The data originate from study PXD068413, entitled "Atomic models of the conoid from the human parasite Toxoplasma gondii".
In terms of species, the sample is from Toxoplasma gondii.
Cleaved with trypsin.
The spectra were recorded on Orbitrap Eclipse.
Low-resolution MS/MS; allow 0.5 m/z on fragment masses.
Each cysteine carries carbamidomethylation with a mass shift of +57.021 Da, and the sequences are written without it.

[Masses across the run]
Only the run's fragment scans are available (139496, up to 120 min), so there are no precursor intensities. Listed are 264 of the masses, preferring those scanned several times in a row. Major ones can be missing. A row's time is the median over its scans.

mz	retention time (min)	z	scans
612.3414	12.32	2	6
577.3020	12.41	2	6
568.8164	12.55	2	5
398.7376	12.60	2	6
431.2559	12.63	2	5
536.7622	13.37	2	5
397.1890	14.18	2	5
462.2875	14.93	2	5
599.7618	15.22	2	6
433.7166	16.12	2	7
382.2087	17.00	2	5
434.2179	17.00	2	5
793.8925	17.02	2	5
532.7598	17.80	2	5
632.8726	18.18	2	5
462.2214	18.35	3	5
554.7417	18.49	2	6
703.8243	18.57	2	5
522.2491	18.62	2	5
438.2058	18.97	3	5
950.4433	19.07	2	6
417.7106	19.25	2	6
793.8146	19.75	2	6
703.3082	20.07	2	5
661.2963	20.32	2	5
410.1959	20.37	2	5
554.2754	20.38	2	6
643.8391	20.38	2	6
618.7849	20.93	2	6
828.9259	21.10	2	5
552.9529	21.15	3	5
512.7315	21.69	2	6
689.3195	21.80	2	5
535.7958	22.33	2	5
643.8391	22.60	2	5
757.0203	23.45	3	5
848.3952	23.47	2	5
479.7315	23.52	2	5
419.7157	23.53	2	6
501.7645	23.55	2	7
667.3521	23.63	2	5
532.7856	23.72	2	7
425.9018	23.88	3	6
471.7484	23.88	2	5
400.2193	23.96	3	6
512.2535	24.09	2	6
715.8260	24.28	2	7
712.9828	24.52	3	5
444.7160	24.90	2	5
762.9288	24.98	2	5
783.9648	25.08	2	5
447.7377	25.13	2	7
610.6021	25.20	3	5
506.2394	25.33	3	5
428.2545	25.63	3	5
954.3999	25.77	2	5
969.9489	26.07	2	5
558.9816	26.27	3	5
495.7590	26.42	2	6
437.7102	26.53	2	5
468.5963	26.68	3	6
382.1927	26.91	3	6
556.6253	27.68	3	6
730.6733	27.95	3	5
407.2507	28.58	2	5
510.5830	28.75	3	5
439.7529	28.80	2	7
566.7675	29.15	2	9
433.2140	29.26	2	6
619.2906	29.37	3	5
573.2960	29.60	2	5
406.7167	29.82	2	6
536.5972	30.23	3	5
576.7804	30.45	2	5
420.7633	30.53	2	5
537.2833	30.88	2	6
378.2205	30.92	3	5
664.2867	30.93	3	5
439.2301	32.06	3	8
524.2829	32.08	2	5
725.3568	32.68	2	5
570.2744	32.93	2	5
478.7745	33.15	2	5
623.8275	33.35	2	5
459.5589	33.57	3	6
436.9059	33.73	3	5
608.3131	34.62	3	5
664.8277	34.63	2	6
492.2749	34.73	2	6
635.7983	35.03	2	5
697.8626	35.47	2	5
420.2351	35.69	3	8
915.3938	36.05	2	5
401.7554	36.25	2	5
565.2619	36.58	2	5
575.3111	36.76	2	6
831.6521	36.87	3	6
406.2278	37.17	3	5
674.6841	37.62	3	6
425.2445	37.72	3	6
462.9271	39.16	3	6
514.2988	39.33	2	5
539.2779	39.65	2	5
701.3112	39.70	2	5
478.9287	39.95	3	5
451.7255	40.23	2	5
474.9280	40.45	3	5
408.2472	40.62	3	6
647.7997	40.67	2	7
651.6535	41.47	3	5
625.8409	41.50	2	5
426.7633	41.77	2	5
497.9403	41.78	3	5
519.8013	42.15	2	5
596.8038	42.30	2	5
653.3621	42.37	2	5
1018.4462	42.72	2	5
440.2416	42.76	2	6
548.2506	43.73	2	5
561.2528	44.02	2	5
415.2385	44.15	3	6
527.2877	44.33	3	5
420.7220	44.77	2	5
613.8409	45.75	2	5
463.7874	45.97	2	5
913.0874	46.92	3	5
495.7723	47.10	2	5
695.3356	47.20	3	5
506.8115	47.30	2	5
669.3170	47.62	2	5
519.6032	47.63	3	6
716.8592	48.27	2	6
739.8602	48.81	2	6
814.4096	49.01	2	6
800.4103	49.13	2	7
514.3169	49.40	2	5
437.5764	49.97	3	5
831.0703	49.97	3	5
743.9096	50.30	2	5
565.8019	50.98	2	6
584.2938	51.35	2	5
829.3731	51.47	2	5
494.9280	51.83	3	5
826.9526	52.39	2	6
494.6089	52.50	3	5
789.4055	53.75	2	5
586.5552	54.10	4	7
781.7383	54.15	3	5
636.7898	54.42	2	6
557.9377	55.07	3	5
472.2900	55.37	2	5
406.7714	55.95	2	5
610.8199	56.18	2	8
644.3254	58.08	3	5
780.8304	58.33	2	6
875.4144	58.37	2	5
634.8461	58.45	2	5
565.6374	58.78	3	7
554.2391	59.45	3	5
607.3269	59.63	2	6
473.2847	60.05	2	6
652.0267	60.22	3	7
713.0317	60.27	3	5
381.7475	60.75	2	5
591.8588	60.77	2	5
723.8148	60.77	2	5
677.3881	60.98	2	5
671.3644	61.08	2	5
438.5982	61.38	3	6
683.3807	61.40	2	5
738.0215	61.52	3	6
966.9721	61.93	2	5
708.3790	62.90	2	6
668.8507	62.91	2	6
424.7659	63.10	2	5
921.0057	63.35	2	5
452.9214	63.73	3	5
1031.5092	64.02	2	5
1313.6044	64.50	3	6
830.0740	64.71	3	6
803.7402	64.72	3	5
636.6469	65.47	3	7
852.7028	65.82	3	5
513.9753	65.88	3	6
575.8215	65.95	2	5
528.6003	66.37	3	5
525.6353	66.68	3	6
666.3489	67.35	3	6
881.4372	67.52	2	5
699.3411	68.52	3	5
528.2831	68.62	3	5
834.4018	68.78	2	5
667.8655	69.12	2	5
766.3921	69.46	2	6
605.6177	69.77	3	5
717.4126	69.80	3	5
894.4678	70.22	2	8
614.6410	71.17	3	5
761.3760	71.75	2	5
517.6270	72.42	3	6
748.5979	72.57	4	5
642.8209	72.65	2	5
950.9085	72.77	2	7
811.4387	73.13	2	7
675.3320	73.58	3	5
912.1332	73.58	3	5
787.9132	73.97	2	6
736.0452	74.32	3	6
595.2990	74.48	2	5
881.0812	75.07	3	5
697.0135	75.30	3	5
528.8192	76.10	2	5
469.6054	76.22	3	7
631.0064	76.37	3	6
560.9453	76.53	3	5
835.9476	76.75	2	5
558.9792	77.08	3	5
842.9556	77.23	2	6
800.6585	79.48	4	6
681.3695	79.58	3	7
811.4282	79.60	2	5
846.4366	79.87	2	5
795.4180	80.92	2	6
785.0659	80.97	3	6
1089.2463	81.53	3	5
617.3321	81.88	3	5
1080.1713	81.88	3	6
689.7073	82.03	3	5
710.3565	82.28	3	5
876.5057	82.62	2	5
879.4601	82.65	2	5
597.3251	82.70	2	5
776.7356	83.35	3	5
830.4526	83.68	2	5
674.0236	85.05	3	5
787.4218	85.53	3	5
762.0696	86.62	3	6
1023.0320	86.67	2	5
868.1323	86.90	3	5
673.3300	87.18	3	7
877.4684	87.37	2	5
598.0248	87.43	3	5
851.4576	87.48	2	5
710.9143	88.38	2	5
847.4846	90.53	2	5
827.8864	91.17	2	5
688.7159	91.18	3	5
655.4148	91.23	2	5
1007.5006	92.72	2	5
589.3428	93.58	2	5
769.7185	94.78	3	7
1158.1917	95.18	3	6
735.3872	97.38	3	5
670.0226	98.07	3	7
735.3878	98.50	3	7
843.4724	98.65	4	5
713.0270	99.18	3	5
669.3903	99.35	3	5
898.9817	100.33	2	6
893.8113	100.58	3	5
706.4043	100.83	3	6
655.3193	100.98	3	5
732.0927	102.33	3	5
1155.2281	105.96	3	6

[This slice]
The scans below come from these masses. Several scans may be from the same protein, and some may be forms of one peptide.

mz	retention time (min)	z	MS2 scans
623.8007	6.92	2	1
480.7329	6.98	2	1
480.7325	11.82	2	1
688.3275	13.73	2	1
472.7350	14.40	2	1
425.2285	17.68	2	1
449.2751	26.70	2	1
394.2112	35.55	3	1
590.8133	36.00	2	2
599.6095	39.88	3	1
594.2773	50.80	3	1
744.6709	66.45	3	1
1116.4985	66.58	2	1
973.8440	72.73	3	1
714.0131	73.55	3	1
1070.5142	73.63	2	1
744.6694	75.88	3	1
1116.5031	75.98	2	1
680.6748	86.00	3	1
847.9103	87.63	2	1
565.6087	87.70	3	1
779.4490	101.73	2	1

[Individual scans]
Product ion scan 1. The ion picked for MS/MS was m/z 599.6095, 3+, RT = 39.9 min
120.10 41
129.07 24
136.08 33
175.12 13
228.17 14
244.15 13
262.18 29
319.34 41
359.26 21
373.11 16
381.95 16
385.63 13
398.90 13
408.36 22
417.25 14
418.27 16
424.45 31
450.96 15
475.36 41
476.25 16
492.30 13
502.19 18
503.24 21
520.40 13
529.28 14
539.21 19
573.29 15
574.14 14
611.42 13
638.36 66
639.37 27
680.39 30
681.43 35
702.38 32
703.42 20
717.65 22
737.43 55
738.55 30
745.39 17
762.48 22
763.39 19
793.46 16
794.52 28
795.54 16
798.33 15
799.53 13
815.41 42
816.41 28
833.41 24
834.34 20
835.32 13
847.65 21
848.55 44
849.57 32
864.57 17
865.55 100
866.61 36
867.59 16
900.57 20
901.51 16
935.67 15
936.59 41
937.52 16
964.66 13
Top hit: ENEM[+15.9949]AGNAVQVYGVGDK
Estimated probability: 99%
Alternatives: none
Source protein: ATP synthase subunit gamma, mitochondrial (TGME49_231910, A0A125YUH1)
Peaks accounted for: [(136.08, "imm Y"), (244.15, "b2"), (262.18, "y2"), (319.34, "y3"), (408.36, "b8-H2O^2"), (417.25, "b8^2"), (418.27, "y4"), (475.36, "y5"), (476.25, "y5 isotope"), (492.30, "a4"), (503.24, "b4-NH3"), (520.40, "b4"), (573.29, "b5-H2O"), (638.36, "y6"), (681.43, "b13-H2O^2"), (737.43, "y7"), (738.55, "y7 isotope"), (762.48, "b7"), (815.41, "b8-H2O"), (816.41, "b8-H2O isotope"), (833.41, "b8"), (865.55, "y8"), (866.61, "y8 isotope"), (964.66, "y9")]

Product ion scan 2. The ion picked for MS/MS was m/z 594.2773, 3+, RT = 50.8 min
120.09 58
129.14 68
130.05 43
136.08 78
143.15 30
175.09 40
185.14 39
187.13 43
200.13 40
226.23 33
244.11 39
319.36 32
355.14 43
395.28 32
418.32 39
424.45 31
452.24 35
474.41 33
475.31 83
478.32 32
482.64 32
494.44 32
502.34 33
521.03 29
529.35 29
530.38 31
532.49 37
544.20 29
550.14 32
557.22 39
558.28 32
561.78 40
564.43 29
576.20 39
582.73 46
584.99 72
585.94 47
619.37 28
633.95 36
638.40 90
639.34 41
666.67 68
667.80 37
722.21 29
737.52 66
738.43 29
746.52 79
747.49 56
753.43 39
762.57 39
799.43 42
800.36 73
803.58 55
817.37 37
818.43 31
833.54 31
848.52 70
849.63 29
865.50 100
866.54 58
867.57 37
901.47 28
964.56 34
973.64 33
Against scan 1, the neutral mass is about 16.00 Da lighter. The peaks in common include scan 1's b2, y3, y4, y5, y6, y7, y8 and y9. Shifted by that mass: that scan's b8 to 817.37.
Top hit: ENEMAGNAVQVYGVGDK
Estimated probability: 99%
Alternatives: none
Source protein: ATP synthase subunit gamma, mitochondrial (TGME49_231910, A0A125YUH1)
Peaks accounted for: [(129.14, "y1-H2O"), (136.08, "imm Y"), (244.11, "b2"), (319.36, "y3"), (418.32, "y4"), (475.31, "y5"), (638.40, "y6"), (639.34, "y6 isotope"), (737.52, "y7"), (738.43, "y7 isotope"), (817.37, "b8"), (865.50, "y8"), (866.54, "y8 isotope"), (964.56, "y9")]

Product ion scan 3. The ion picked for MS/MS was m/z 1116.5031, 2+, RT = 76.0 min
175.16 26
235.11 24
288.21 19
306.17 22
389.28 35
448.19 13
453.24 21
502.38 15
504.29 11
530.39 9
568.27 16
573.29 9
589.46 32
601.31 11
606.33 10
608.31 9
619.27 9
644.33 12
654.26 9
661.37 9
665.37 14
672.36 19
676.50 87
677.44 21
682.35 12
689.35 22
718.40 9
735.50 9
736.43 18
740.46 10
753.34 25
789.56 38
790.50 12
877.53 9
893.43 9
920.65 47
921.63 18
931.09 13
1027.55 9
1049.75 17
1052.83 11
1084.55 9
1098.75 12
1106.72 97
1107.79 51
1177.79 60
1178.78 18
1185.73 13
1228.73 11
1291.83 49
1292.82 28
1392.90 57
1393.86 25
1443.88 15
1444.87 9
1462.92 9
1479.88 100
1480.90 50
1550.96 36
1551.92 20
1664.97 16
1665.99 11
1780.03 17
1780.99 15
Top hit: M[+15.9949]SAM[+15.9949]DNASTNAGEMISSLTLR
Estimated probability: 99%
Alternatives: none
Source protein: ATP synthase subunit gamma, mitochondrial (TGME49_231910, A0A125YUH1)
Peaks accounted for: [(175.16, "y1"), (235.11, "b2"), (288.21, "b3-H2O or y2"), (306.17, "b3"), (389.28, "y3"), (453.24, "b4"), (502.38, "y4"), (568.27, "b5"), (589.46, "y5"), (654.26, "a6"), (665.37, "b6-NH3"), (676.50, "y6"), (677.44, "y6 isotope"), (682.35, "b6"), (736.43, "b7-NH3"), (740.46, "y14^2"), (753.34, "b7"), (789.56, "y7"), (790.50, "y7 isotope"), (920.65, "y8"), (921.63, "y8 isotope"), (1049.75, "y9"), (1106.72, "y10"), (1177.79, "y11"), (1178.78, "y11 isotope"), (1291.83, "y12"), (1292.82, "y12 isotope"), (1392.90, "y13"), (1393.86, "y13 isotope"), (1479.88, "y14"), (1480.90, "y14 isotope"), (1550.96, "y15"), (1551.92, "y15 isotope"), (1664.97, "y16"), (1665.99, "y16 isotope"), (1780.03, "y17"), (1780.99, "y17 isotope")]

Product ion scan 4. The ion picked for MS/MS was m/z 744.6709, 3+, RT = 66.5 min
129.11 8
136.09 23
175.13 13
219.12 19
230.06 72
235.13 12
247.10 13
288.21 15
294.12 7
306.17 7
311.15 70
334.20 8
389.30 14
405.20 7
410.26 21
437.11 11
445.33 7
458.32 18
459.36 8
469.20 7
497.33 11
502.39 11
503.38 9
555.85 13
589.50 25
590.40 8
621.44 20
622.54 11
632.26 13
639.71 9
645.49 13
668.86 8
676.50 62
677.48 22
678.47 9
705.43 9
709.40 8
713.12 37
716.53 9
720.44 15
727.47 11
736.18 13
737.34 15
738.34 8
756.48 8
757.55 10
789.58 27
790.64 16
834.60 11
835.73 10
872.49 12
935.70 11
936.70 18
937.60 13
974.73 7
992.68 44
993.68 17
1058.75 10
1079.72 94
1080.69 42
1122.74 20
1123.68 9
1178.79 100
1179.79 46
The same neutral mass as scan 3, in a different charge state, but 10 min earlier. A modification may sit on another residue here, which would move the fragments between the two sites. The peaks in common include that scan's b2, b3, y1, y3, y4, y5, y6 and y7.
Top hit: M[+15.9949]SAMDNASTNAGEM[+15.9949]ISSLTLR
Estimated probability: 75%
Alternatives: MSAM[+15.9949]DNASTNAGEM[+15.9949]ISSLTLR 20%
Source protein: ATP synthase subunit gamma, mitochondrial (TGME49_231910, A0A125YUH1)
Peaks accounted for under the best match: [(175.13, "y1"), (235.13, "b2"), (288.21, "y2 or b3-H2O"), (306.17, "b3"), (389.30, "y3"), (437.11, "b4"), (469.20, "y8^2"), (502.39, "y4"), (555.85, "b11^2"), (589.50, "y5"), (590.40, "y5 isotope"), (645.49, "y12-H2O^2"), (676.50, "y6"), (677.48, "y6 isotope"), (709.40, "a7"), (737.34, "b7"), (738.34, "b7 isotope"), (789.58, "y7"), (790.64, "y7 isotope"), (936.70, "y8"), (937.60, "y8 isotope"), (1122.74, "y10"), (1123.68, "y10 isotope")]

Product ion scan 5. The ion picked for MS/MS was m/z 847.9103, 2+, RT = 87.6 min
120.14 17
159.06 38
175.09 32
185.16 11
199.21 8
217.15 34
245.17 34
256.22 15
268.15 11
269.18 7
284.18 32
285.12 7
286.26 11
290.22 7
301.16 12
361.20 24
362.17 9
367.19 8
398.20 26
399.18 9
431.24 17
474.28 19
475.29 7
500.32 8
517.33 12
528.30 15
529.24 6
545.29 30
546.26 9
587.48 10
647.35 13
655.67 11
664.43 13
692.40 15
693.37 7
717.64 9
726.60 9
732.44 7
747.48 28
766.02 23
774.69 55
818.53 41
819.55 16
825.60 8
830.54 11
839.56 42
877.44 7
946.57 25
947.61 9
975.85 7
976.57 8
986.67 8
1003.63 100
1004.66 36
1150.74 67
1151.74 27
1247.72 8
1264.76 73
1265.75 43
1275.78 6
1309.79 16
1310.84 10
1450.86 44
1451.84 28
Top hit: FPWNFGQACIIADR
Estimated probability: 99%
Alternatives: none
Source protein: ATP synthase subunit gamma, mitochondrial (TGME49_231910, A0A125YUH1)
Peaks accounted for: [(159.06, "imm W"), (175.09, "y1"), (217.15, "a2"), (245.17, "b2"), (290.22, "y2"), (361.20, "y3"), (362.17, "y3 isotope"), (431.24, "b3"), (474.28, "y4"), (475.29, "y4 isotope"), (517.33, "a4"), (528.30, "b4-NH3"), (529.24, "b4-NH3 isotope"), (545.29, "b4"), (546.26, "b4 isotope"), (587.48, "y5"), (664.43, "a5"), (692.40, "b5"), (693.37, "b5 isotope"), (732.44, "b6-NH3"), (747.48, "y6"), (774.69, "y13^2"), (818.53, "y7"), (819.55, "y7 isotope"), (877.44, "b7"), (946.57, "y8"), (947.61, "y8 isotope"), (986.67, "y9-NH3"), (1003.63, "y9"), (1004.66, "y9 isotope"), (1150.74, "y10"), (1151.74, "y10 isotope"), (1247.72, "y11-NH3"), (1264.76, "y11"), (1265.75, "y11 isotope"), (1450.86, "y12"), (1451.84, "y12 isotope")]

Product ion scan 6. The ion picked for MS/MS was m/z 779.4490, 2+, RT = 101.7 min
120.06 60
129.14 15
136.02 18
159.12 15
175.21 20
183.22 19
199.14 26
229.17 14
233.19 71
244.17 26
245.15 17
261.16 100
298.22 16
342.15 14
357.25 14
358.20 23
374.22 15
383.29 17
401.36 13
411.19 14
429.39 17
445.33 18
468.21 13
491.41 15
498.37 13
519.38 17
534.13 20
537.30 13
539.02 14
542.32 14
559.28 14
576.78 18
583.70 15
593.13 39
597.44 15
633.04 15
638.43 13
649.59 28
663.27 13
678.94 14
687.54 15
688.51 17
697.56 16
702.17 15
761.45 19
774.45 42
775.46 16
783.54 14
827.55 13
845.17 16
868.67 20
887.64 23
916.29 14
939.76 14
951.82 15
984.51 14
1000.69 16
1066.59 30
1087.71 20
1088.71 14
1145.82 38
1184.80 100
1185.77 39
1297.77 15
Top hit: LFLPSLISELSPNK
Estimated probability: 99%
Alternatives: none
Source protein: AT hook motif-containing protein (TGME49_309250, S8ESA1)
Peaks accounted for: [(120.06, "imm F"), (129.14, "y1-H2O"), (233.19, "a2"), (244.17, "y2-NH3 or b2-NH3"), (261.16, "y2 or b2"), (358.20, "y3"), (374.22, "b3"), (445.33, "y4"), (593.13, "y11^2"), (649.59, "y12^2"), (687.54, "y6"), (774.45, "y7"), (775.46, "y7 isotope"), (887.64, "y8"), (1000.69, "y9 or b9"), (1087.71, "y10"), (1088.71, "y10 isotope"), (1184.80, "y11"), (1185.77, "y11 isotope"), (1297.77, "y12 or b12")]

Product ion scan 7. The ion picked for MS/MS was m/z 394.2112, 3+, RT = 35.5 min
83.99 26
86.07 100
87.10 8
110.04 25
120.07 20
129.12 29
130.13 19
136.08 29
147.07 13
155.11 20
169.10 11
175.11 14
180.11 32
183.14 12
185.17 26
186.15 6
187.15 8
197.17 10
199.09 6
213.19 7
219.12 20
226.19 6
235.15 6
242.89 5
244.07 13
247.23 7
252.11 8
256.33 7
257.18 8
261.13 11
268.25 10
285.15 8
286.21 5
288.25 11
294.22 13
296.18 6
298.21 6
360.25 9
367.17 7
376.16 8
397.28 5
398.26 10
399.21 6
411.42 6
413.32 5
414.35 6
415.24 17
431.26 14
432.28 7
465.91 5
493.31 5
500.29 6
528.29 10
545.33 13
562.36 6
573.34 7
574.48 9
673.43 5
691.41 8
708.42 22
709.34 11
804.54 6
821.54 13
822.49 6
Top hit: LM[+15.9949]VIYNHFK
Estimated probability: 99%
Alternatives: none
Source protein: ATP synthase subunit gamma, mitochondrial (TGME49_231910, A0A125YUH1)
Peaks accounted for: [(86.07, "imm L/I"), (110.04, "imm H"), (120.07, "imm F"), (129.12, "y1-H2O"), (136.08, "imm Y"), (147.07, "y1"), (261.13, "b2"), (294.22, "y2"), (360.25, "b3"), (411.42, "y6^2"), (413.32, "y3-H2O"), (414.35, "y3-NH3"), (431.26, "y3"), (528.29, "y4-NH3"), (545.33, "y4"), (708.42, "y5"), (709.34, "y5 isotope"), (821.54, "y6"), (822.49, "y6 isotope")]

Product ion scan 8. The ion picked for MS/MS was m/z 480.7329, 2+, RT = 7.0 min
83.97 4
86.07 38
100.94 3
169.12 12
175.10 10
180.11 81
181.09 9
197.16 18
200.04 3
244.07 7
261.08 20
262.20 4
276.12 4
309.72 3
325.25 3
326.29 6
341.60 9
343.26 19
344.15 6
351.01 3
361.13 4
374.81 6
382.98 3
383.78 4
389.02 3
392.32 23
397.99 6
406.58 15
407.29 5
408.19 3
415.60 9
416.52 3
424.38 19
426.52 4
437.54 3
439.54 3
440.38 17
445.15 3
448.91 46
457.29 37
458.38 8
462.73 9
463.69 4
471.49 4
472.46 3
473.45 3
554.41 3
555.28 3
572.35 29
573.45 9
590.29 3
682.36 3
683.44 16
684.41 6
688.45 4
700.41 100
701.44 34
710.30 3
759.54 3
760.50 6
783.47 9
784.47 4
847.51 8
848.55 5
Top hit: LM[+15.9949]QDNPAR
Estimated probability: 99%
Alternatives: none
Source protein: ATP synthase subunit gamma, mitochondrial (TGME49_231910, A0A125YUH1)
Peaks accounted for: [(175.10, "y1"), (261.08, "b2"), (325.25, "y3-H2O"), (326.29, "y3-NH3"), (343.26, "y3"), (424.38, "y7^2"), (457.29, "y4"), (458.38, "y4 isotope"), (554.41, "y5-H2O"), (572.35, "y5"), (573.45, "y5 isotope"), (590.29, "a5"), (682.36, "y6-H2O"), (683.44, "y6-NH3"), (684.41, "y6-NH3 isotope"), (700.41, "y6"), (701.44, "y6 isotope"), (847.51, "y7"), (848.55, "y7 isotope")]

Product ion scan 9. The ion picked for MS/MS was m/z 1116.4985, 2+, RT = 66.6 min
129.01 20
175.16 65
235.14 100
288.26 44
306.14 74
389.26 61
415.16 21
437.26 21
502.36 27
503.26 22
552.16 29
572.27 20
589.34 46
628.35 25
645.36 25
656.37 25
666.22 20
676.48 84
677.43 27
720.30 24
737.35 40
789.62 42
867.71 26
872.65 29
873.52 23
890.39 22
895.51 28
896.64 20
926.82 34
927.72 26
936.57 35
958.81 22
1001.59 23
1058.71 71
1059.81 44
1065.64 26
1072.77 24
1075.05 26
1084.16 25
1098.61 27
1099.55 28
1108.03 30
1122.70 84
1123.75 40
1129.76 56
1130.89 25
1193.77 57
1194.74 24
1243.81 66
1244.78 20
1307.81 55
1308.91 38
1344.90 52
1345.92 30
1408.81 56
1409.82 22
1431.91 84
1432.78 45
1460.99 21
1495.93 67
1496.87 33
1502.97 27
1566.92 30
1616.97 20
Same precursor as scan 3, but 9 min earlier. A modification may sit on another residue here, which would move the fragments between the two sites. Recurring here: that scan's b2, b3, y1, y3, y4, y5, y6 and y7.
Top hit: M[+15.9949]SAMDNASTNAGEM[+15.9949]ISSLTLR
Estimated probability: 95%
Alternatives: none
Source protein: ATP synthase subunit gamma, mitochondrial (TGME49_231910, A0A125YUH1)
Peaks accounted for: [(175.16, "y1"), (235.14, "b2"), (288.26, "y2"), (306.14, "b3"), (389.26, "y3"), (437.26, "b4"), (502.36, "y4"), (552.16, "b5"), (589.34, "y5"), (666.22, "b6"), (676.48, "y6"), (677.43, "y6 isotope"), (720.30, "b7-NH3"), (737.35, "b7"), (789.62, "y7"), (936.57, "y8"), (1065.64, "y9"), (1122.70, "y10"), (1123.75, "y10 isotope"), (1193.77, "y11"), (1194.74, "y11 isotope"), (1307.81, "y12"), (1308.91, "y12 isotope"), (1408.81, "y13"), (1409.82, "y13 isotope"), (1495.93, "y14"), (1496.87, "y14 isotope"), (1566.92, "y15")]

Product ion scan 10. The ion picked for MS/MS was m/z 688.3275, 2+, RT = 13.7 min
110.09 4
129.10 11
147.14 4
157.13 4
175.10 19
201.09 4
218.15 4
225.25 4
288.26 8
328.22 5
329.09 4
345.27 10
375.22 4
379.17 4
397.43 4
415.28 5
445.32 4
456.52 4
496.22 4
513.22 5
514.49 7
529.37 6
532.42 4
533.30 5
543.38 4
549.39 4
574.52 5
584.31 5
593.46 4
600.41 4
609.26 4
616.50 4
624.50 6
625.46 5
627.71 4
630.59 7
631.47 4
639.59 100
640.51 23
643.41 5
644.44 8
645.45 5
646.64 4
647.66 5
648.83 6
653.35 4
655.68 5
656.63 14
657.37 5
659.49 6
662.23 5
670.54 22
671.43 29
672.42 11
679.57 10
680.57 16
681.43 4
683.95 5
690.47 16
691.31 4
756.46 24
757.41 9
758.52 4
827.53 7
Top hit: SSASSEAPASPGTAR
Estimated probability: 55%
Alternatives: another sequence or form 45%
Source protein: AT hook motif-containing protein (TGME49_309250, S8ESA1), if the peptide is right
Peaks accounted for: [(147.14, "a2"), (175.10, "b2 or y1"), (218.15, "a3"), (549.39, "b6"), (659.49, "y7"), (679.57, "parent-H2O^2"), (756.46, "y8"), (757.41, "y8 isotope"), (827.53, "y9")]

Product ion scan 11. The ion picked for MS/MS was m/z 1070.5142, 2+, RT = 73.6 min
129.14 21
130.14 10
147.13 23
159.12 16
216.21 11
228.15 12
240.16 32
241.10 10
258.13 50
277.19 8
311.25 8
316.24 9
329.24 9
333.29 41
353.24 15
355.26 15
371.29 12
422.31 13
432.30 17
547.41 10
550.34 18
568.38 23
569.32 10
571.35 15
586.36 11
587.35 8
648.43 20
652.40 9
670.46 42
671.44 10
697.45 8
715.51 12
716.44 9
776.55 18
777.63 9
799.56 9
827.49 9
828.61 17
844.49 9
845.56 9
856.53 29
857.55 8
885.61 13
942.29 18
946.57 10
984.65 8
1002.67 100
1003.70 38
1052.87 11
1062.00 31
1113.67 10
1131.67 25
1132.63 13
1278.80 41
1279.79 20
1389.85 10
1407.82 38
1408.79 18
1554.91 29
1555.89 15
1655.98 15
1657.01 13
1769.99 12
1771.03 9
Top hit: EQLNTFEFEPEKTDVWK
Estimated probability: 99%
Alternatives: none
Source protein: ATP synthase subunit gamma, mitochondrial (TGME49_231910, A0A125YUH1)
Peaks accounted for: [(129.14, "y1-H2O"), (147.13, "y1"), (159.12, "imm W"), (240.16, "b2-H2O"), (258.13, "b2"), (316.24, "y2-NH3"), (333.29, "y2"), (353.24, "b3-H2O"), (371.29, "b3"), (432.30, "y3"), (547.41, "y4"), (568.38, "b5-H2O"), (586.36, "b5"), (648.43, "y5"), (715.51, "b6-H2O"), (776.55, "y6"), (777.63, "y6 isotope"), (828.61, "y13^2"), (844.49, "b7-H2O"), (845.56, "b7-NH3"), (885.61, "y14^2"), (942.29, "y15^2"), (984.65, "y8-H2O"), (1002.67, "y8"), (1003.70, "y8 isotope"), (1062.00, "parent-H2O^2"), (1113.67, "y9-H2O"), (1131.67, "y9"), (1132.63, "y9 isotope"), (1278.80, "y10"), (1279.79, "y10 isotope"), (1389.85, "y11-H2O"), (1407.82, "y11"), (1408.79, "y11 isotope"), (1554.91, "y12"), (1555.89, "y12 isotope"), (1655.98, "y13"), (1657.01, "y13 isotope"), (1769.99, "y14"), (1771.03, "y14 isotope")]

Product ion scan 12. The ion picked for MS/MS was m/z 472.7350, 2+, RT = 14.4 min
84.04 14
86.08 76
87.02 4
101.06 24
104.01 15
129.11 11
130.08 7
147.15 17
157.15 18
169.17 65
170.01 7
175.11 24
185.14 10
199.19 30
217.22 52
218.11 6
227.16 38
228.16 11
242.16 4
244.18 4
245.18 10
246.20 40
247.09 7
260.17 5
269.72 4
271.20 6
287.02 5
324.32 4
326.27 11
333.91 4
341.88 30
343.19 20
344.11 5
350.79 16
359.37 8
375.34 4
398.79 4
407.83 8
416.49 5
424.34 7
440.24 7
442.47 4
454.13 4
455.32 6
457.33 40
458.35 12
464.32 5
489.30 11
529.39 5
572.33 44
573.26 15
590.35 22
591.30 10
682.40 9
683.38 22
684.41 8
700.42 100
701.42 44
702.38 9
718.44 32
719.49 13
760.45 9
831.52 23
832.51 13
Against scan 8, the neutral mass is about 16.00 Da lighter. The peaks in common include scan 8's y1, y3, y4, y5 and y6. Moved by the same mass: that scan's b2 to 245.18, y7 to 831.52.
Top hit: LMQDNPAR
Estimated probability: 99%
Alternatives: none
Source protein: ATP synthase subunit gamma, mitochondrial (TGME49_231910, A0A125YUH1)
Peaks accounted for: [(104.01, "imm M"), (157.15, "y1-H2O"), (175.11, "y1"), (217.22, "a2"), (227.16, "b2-H2O"), (245.18, "b2"), (246.20, "y2"), (326.27, "y3-NH3"), (343.19, "y3"), (350.79, "y6^2"), (440.24, "y4-NH3"), (457.33, "y4"), (458.35, "y4 isotope"), (572.33, "y5"), (573.26, "y5 isotope"), (682.40, "y6-H2O or b6-NH3"), (683.38, "y6-NH3"), (684.41, "y6-NH3 isotope"), (700.42, "y6"), (701.42, "y6 isotope"), (831.52, "y7"), (832.51, "y7 isotope")]

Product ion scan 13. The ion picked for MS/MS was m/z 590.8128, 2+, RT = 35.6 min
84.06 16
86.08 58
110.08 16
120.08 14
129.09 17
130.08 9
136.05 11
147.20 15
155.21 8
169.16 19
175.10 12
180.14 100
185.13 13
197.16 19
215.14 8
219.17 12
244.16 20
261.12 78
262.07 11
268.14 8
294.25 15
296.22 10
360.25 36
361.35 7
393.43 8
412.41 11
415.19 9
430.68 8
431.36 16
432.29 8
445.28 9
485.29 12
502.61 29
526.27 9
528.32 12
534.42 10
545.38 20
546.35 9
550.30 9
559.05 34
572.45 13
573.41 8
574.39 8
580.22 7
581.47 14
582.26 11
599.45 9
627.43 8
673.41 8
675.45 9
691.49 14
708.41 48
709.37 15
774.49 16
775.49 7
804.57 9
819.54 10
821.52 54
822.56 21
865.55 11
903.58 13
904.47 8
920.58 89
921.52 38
Same neutral mass as scan 7, at another charge and at about the same time. Recurring here: scan 7's b2, b3, y1, y2, y3, y4, y5 and y6.
Top hit: LM[+15.9949]VIYNHFK
Estimated probability: 99%
Alternatives: none
Source protein: ATP synthase subunit gamma, mitochondrial (TGME49_231910, A0A125YUH1)
Peaks accounted for: [(110.08, "imm H"), (120.08, "imm F"), (129.09, "y1-H2O"), (136.05, "imm Y"), (147.20, "y1"), (261.12, "b2"), (294.25, "y2"), (360.25, "b3"), (361.35, "b3 isotope"), (431.36, "y3"), (528.32, "y4-NH3"), (534.42, "y8^2"), (545.38, "y4"), (546.35, "y4 isotope"), (708.41, "y5"), (709.37, "y5 isotope"), (821.52, "y6"), (822.56, "y6 isotope"), (903.58, "y7-NH3"), (904.47, "y7-NH3 isotope"), (920.58, "y7"), (921.52, "y7 isotope")]

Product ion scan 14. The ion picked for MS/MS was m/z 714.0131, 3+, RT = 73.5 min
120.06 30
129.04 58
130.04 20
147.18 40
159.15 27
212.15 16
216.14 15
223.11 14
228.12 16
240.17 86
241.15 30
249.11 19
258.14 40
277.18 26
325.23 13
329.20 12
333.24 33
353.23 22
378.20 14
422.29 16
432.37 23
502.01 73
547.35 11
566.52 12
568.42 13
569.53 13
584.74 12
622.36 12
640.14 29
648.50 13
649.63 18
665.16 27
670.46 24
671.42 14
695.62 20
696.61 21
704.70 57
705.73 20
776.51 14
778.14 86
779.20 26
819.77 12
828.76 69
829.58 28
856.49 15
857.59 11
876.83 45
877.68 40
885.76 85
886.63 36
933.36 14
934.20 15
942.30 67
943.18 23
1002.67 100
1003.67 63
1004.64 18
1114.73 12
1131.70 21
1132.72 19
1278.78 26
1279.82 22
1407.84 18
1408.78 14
Same neutral mass as scan 11, at another charge and at about the same time. The peaks in common include that scan's y6, y8, y9, y10, y11, y13^2, y14^2 and y15^2.
Top hit: EQLNTFEFEPEKTDVWK
Estimated probability: 99%
Alternatives: none
Source protein: ATP synthase subunit gamma, mitochondrial (TGME49_231910, A0A125YUH1)
Peaks accounted for: [(120.06, "imm F"), (147.18, "y1"), (159.15, "imm W"), (240.17, "b2-H2O"), (258.14, "b2"), (333.24, "y2"), (353.23, "b3-H2O"), (378.20, "y9^3"), (432.37, "y3"), (502.01, "y8^2"), (547.35, "y4"), (566.52, "y9^2"), (568.42, "b5-H2O"), (640.14, "y10^2"), (648.50, "y5"), (695.62, "y11-H2O^2"), (704.70, "y11^2"), (776.51, "y6"), (778.14, "y12^2"), (828.76, "y13^2"), (885.76, "y14^2"), (942.30, "y15^2"), (1002.67, "y8"), (1003.67, "y8 isotope"), (1131.70, "y9"), (1278.78, "y10"), (1279.82, "y10 isotope"), (1407.84, "y11"), (1408.78, "y11 isotope")]

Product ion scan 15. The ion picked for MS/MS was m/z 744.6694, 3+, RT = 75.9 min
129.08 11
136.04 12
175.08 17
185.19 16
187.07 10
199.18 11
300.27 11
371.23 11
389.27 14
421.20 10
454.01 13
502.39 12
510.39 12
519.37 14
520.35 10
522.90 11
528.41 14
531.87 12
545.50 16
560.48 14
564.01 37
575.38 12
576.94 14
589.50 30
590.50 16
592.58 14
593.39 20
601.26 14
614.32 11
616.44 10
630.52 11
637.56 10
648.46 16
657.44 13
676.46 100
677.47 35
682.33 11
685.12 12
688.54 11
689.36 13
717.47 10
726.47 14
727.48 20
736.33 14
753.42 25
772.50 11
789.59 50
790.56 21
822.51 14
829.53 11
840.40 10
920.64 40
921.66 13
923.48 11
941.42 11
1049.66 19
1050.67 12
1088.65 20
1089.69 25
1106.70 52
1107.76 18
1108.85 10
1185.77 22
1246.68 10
Same neutral mass as scan 9, in a different charge state, but 9 min later. A modification may sit on another residue here, which would move the fragments between the two sites. Recurring here: that scan's y1, y3, y4, y5, y6 and y7.
Top hit: M[+15.9949]SAM[+15.9949]DNASTNAGEMISSLTLR
Estimated probability: 99%
Alternatives: none
Source protein: ATP synthase subunit gamma, mitochondrial (TGME49_231910, A0A125YUH1)
Peaks accounted for: [(175.08, "y1"), (389.27, "y3"), (502.39, "y4"), (519.37, "b10-H2O^2"), (528.41, "b10^2"), (564.01, "b11^2"), (589.50, "y5"), (592.58, "b12^2"), (676.46, "y6"), (677.47, "y6 isotope"), (682.33, "b6"), (736.33, "b7-NH3"), (753.42, "b7"), (789.59, "y7"), (790.56, "y7 isotope"), (822.51, "b16^2"), (840.40, "b8"), (920.64, "y8"), (921.66, "y8 isotope"), (923.48, "b9-H2O"), (941.42, "b9"), (1049.66, "y9"), (1050.67, "y9 isotope"), (1088.65, "y10-H2O"), (1089.69, "y10-NH3"), (1106.70, "y10"), (1107.76, "y10 isotope")]

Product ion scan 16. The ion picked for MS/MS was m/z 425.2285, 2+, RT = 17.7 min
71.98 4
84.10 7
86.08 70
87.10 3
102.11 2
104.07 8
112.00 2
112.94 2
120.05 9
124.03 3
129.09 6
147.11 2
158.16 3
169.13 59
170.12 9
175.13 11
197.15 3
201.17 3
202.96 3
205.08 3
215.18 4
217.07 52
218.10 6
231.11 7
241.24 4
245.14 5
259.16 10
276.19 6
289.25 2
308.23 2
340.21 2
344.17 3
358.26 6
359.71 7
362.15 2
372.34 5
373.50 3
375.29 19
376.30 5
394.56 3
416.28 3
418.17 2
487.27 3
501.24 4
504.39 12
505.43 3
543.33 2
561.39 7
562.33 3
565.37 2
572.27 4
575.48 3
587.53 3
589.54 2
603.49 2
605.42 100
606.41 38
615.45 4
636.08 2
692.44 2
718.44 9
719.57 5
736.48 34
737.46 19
Top hit: IMTEVTR
Estimated probability: 99%
Alternatives: none
Source protein: ATP synthase subunit gamma, mitochondrial (TGME49_231910, A0A125YUH1)
Peaks accounted for: [(104.07, "imm M"), (158.16, "y1-NH3"), (175.13, "y1"), (217.07, "a2"), (245.14, "b2"), (259.16, "y2-NH3"), (276.19, "y2"), (358.26, "y3-NH3"), (375.29, "y3"), (376.30, "y3 isotope"), (487.27, "y4-NH3"), (504.39, "y4"), (505.43, "y4 isotope"), (605.42, "y5"), (606.41, "y5 isotope"), (718.44, "y6-H2O"), (719.57, "y6-H2O isotope"), (736.48, "y6"), (737.46, "y6 isotope")]

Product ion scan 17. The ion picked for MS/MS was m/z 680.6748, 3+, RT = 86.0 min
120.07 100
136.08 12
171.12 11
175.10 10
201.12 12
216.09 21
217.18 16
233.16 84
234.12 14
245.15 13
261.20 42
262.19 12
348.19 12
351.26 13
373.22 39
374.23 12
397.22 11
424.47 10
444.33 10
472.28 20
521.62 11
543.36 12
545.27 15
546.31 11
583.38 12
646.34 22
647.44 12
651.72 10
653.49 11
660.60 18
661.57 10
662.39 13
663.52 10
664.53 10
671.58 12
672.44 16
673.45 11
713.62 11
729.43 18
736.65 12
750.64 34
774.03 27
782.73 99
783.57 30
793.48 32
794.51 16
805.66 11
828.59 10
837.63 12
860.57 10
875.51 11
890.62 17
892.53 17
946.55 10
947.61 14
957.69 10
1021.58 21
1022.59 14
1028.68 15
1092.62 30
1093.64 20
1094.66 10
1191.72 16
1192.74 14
Top hit: unassigned

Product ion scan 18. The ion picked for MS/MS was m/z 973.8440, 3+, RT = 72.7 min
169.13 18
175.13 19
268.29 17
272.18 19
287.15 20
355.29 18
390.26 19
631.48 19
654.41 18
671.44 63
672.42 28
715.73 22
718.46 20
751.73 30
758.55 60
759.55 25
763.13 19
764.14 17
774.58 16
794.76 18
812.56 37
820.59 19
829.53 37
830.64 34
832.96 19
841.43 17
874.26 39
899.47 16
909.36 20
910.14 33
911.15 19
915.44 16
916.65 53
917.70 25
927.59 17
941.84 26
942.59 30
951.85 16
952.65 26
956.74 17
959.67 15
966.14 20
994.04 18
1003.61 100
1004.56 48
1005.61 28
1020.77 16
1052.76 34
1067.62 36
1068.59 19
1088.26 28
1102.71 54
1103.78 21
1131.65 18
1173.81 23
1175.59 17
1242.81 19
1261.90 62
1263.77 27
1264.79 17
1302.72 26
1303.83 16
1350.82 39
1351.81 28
Top hit: SAASPLERPSAPVSPVAEAVSSASPLASQR
Estimated probability: 99%
Alternatives: none
Source protein: AT hook motif-containing protein (TGME49_309250, S8ESA1)
Peaks accounted for: [(175.13, "y1"), (390.26, "y3"), (654.41, "y6-NH3"), (671.44, "y6"), (672.42, "y6 isotope"), (758.55, "y7"), (759.55, "y7 isotope"), (812.56, "b8"), (829.53, "y8"), (874.26, "b18^2"), (916.65, "y9"), (917.70, "y9 isotope"), (1003.61, "y10"), (1004.56, "y10 isotope"), (1067.62, "b11"), (1068.59, "b11 isotope"), (1102.71, "y11"), (1103.78, "y11 isotope"), (1173.81, "y12 or b25^2"), (1263.77, "b13"), (1264.79, "b13 isotope"), (1302.72, "y13"), (1303.83, "y13 isotope"), (1350.82, "b14"), (1351.81, "b14 isotope")]

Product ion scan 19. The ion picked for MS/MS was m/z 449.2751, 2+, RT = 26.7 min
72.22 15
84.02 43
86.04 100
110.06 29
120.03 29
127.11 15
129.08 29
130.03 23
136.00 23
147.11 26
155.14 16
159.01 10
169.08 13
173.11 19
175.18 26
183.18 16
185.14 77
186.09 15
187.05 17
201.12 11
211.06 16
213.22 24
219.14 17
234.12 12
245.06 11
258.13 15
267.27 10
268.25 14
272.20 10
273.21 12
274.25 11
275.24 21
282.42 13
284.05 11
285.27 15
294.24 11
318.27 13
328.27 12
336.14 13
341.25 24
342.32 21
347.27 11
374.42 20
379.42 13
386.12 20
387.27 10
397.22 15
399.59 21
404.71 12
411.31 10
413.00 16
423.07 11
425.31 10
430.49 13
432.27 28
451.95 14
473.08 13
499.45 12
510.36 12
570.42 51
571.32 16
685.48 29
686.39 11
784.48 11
Top hit: LVDPVVQK
Estimated probability: 99%
Alternatives: none
Source protein: Glycerophosphodiester phosphodiesterase family protein (TGME49_263270, S8F860)
Peaks accounted for: [(72.22, "imm V"), (147.11, "y1"), (185.14, "a2"), (213.22, "b2"), (275.24, "y2"), (328.27, "b3"), (374.42, "y3"), (425.31, "b4"), (570.42, "y5"), (571.32, "y5 isotope"), (685.48, "y6"), (686.39, "y6 isotope"), (784.48, "y7")]

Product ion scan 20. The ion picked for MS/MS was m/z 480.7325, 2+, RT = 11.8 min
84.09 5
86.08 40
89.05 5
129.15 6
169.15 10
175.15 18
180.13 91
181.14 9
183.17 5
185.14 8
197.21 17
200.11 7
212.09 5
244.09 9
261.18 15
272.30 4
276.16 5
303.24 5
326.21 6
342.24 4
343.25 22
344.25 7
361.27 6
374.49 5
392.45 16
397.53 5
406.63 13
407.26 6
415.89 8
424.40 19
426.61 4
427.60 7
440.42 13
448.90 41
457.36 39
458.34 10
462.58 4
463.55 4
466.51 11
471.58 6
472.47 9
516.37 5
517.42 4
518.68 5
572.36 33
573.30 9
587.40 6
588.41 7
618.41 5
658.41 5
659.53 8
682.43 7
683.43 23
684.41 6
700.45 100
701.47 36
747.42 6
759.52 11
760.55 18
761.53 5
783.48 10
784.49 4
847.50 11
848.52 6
Same precursor as scan 8, but 5 min later. Recurring here: that scan's b2, y1, y3, y4, y5, y6, y7 and y7^2.
Top hit: LM[+15.9949]QDNPAR
Estimated probability: 99%
Alternatives: none
Source protein: ATP synthase subunit gamma, mitochondrial (TGME49_231910, A0A125YUH1)
Peaks accounted for: [(175.15, "y1"), (261.18, "b2"), (326.21, "y3-NH3"), (343.25, "y3"), (361.27, "a3"), (424.40, "y7^2"), (457.36, "y4"), (458.34, "y4 isotope"), (572.36, "y5"), (573.30, "y5 isotope"), (618.41, "b5"), (682.43, "y6-H2O"), (683.43, "y6-NH3"), (684.41, "y6-NH3 isotope"), (700.45, "y6"), (701.47, "y6 isotope"), (847.50, "y7"), (848.52, "y7 isotope")]

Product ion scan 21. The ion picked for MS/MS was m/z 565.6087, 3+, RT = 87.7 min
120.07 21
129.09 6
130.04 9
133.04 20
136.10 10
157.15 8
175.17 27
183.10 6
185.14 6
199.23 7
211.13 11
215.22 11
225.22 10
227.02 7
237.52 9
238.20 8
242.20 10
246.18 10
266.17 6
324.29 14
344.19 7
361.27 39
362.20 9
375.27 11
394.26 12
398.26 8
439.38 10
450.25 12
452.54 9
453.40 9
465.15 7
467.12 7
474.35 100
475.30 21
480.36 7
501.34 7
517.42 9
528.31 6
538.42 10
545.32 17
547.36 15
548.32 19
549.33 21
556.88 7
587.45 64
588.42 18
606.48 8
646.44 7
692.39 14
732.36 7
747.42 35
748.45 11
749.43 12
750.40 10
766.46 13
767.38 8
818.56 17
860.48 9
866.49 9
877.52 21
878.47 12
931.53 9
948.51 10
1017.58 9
Same neutral mass as scan 5, in a different charge state and at about the same time. Shared peaks include that scan's b5, b7, y1, y3, y4, y5, y6 and y7.
Top hit: FPWNFGQACIIADR
Estimated probability: 99%
Alternatives: none
Source protein: ATP synthase subunit gamma, mitochondrial (TGME49_231910, A0A125YUH1)
Peaks accounted for: [(120.07, "imm F"), (157.15, "y1-H2O"), (175.17, "y1"), (344.19, "y3-NH3"), (361.27, "y3"), (362.20, "y3 isotope"), (439.38, "b7^2"), (474.35, "y4"), (475.30, "y4 isotope"), (528.31, "b4-NH3"), (545.32, "b4"), (587.45, "y5"), (588.42, "y5 isotope"), (692.39, "b5"), (732.36, "b6-NH3"), (747.42, "y6"), (748.45, "y6 isotope"), (749.43, "b6"), (818.56, "y7"), (860.48, "b7-NH3"), (877.52, "b7"), (878.47, "b7 isotope"), (931.53, "b8-NH3"), (948.51, "b8")]

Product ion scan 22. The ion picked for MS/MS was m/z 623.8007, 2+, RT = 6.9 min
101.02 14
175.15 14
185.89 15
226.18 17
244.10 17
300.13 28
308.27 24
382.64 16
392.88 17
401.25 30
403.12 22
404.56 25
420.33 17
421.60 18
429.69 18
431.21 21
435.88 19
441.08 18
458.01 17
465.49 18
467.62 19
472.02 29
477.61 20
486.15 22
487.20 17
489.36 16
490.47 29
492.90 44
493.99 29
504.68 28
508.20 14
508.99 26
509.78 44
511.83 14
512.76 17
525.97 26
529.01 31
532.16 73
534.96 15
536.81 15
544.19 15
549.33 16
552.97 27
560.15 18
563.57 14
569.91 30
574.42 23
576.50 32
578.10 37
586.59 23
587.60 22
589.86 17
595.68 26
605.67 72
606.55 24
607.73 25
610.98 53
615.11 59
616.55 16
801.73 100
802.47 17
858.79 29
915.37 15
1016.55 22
Top hit: ETSAGPQSSSAPK
Estimated probability: 55%
Alternatives: another sequence or form 45%
Source protein: AT hook motif-containing protein (TGME49_309250, S8ESA1), if the peptide is right
Peaks accounted for: [(465.49, "y10^2"), (489.36, "y5"), (508.99, "y11^2"), (576.50, "y6"), (615.11, "parent-H2O^2"), (801.73, "y8"), (858.79, "y9"), (1016.55, "y11")]

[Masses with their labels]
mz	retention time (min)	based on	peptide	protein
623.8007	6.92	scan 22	ETSAGPQSSSAPK (uncertain)	AT hook motif-containing protein (S8ESA1), if the peptide is right
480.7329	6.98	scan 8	LM[+15.9949]QDNPAR	ATP synthase subunit gamma, mitochondrial (A0A125YUH1)
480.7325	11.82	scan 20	LM[+15.9949]QDNPAR	ATP synthase subunit gamma, mitochondrial (A0A125YUH1)
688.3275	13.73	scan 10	SSASSEAPASPGTAR (uncertain)	AT hook motif-containing protein (S8ESA1), if the peptide is right
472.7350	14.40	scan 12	LMQDNPAR	ATP synthase subunit gamma, mitochondrial (A0A125YUH1)
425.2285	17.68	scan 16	IMTEVTR	ATP synthase subunit gamma, mitochondrial (A0A125YUH1)
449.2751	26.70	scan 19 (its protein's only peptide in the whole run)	LVDPVVQK	Glycerophosphodiester phosphodiesterase family protein (S8F860) (rests on one peptide)
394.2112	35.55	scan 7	LM[+15.9949]VIYNHFK	ATP synthase subunit gamma, mitochondrial (A0A125YUH1)
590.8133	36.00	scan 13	LM[+15.9949]VIYNHFK	ATP synthase subunit gamma, mitochondrial (A0A125YUH1)
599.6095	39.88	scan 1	ENEM[+15.9949]AGNAVQVYGVGDK	ATP synthase subunit gamma, mitochondrial (A0A125YUH1)
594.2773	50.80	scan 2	ENEMAGNAVQVYGVGDK	ATP synthase subunit gamma, mitochondrial (A0A125YUH1)
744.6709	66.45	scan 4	M[+15.9949]SAMDNASTNAGEM[+15.9949]ISSLTLR (site uncertain)	ATP synthase subunit gamma, mitochondrial (A0A125YUH1)
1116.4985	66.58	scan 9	M[+15.9949]SAMDNASTNAGEM[+15.9949]ISSLTLR	ATP synthase subunit gamma, mitochondrial (A0A125YUH1)
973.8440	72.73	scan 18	SAASPLERPSAPVSPVAEAVSSASPLASQR	AT hook motif-containing protein (S8ESA1)
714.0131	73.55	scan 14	EQLNTFEFEPEKTDVWK	ATP synthase subunit gamma, mitochondrial (A0A125YUH1)
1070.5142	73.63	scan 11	EQLNTFEFEPEKTDVWK	ATP synthase subunit gamma, mitochondrial (A0A125YUH1)
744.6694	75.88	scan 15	M[+15.9949]SAM[+15.9949]DNASTNAGEMISSLTLR	ATP synthase subunit gamma, mitochondrial (A0A125YUH1)
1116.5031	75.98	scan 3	M[+15.9949]SAM[+15.9949]DNASTNAGEMISSLTLR	ATP synthase subunit gamma, mitochondrial (A0A125YUH1)
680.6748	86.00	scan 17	no label	-
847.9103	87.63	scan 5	FPWNFGQACIIADR	ATP synthase subunit gamma, mitochondrial (A0A125YUH1)
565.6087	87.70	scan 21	FPWNFGQACIIADR	ATP synthase subunit gamma, mitochondrial (A0A125YUH1)
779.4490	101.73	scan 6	LFLPSLISELSPNK	AT hook motif-containing protein (S8ESA1)

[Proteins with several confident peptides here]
- Scans 1, 2, 3, 4, 5, 7, 8, 9, 11, 12, 13, 14, 15, 16, 20 and 21: 7 peptides of ATP synthase subunit gamma, mitochondrial (TGME49_231910, A0A125YUH1). These scans cover residues 134-150, 166-203, 227-243 and 270-290 of its 314 residues.
- Scans 6 and 18: 2 peptides of AT hook motif-containing protein (TGME49_309250, S8ESA1). These scans cover residues 1102-1131 and 2663-2676 of its 3800 residues. Scans 10 and 22 may belong here too.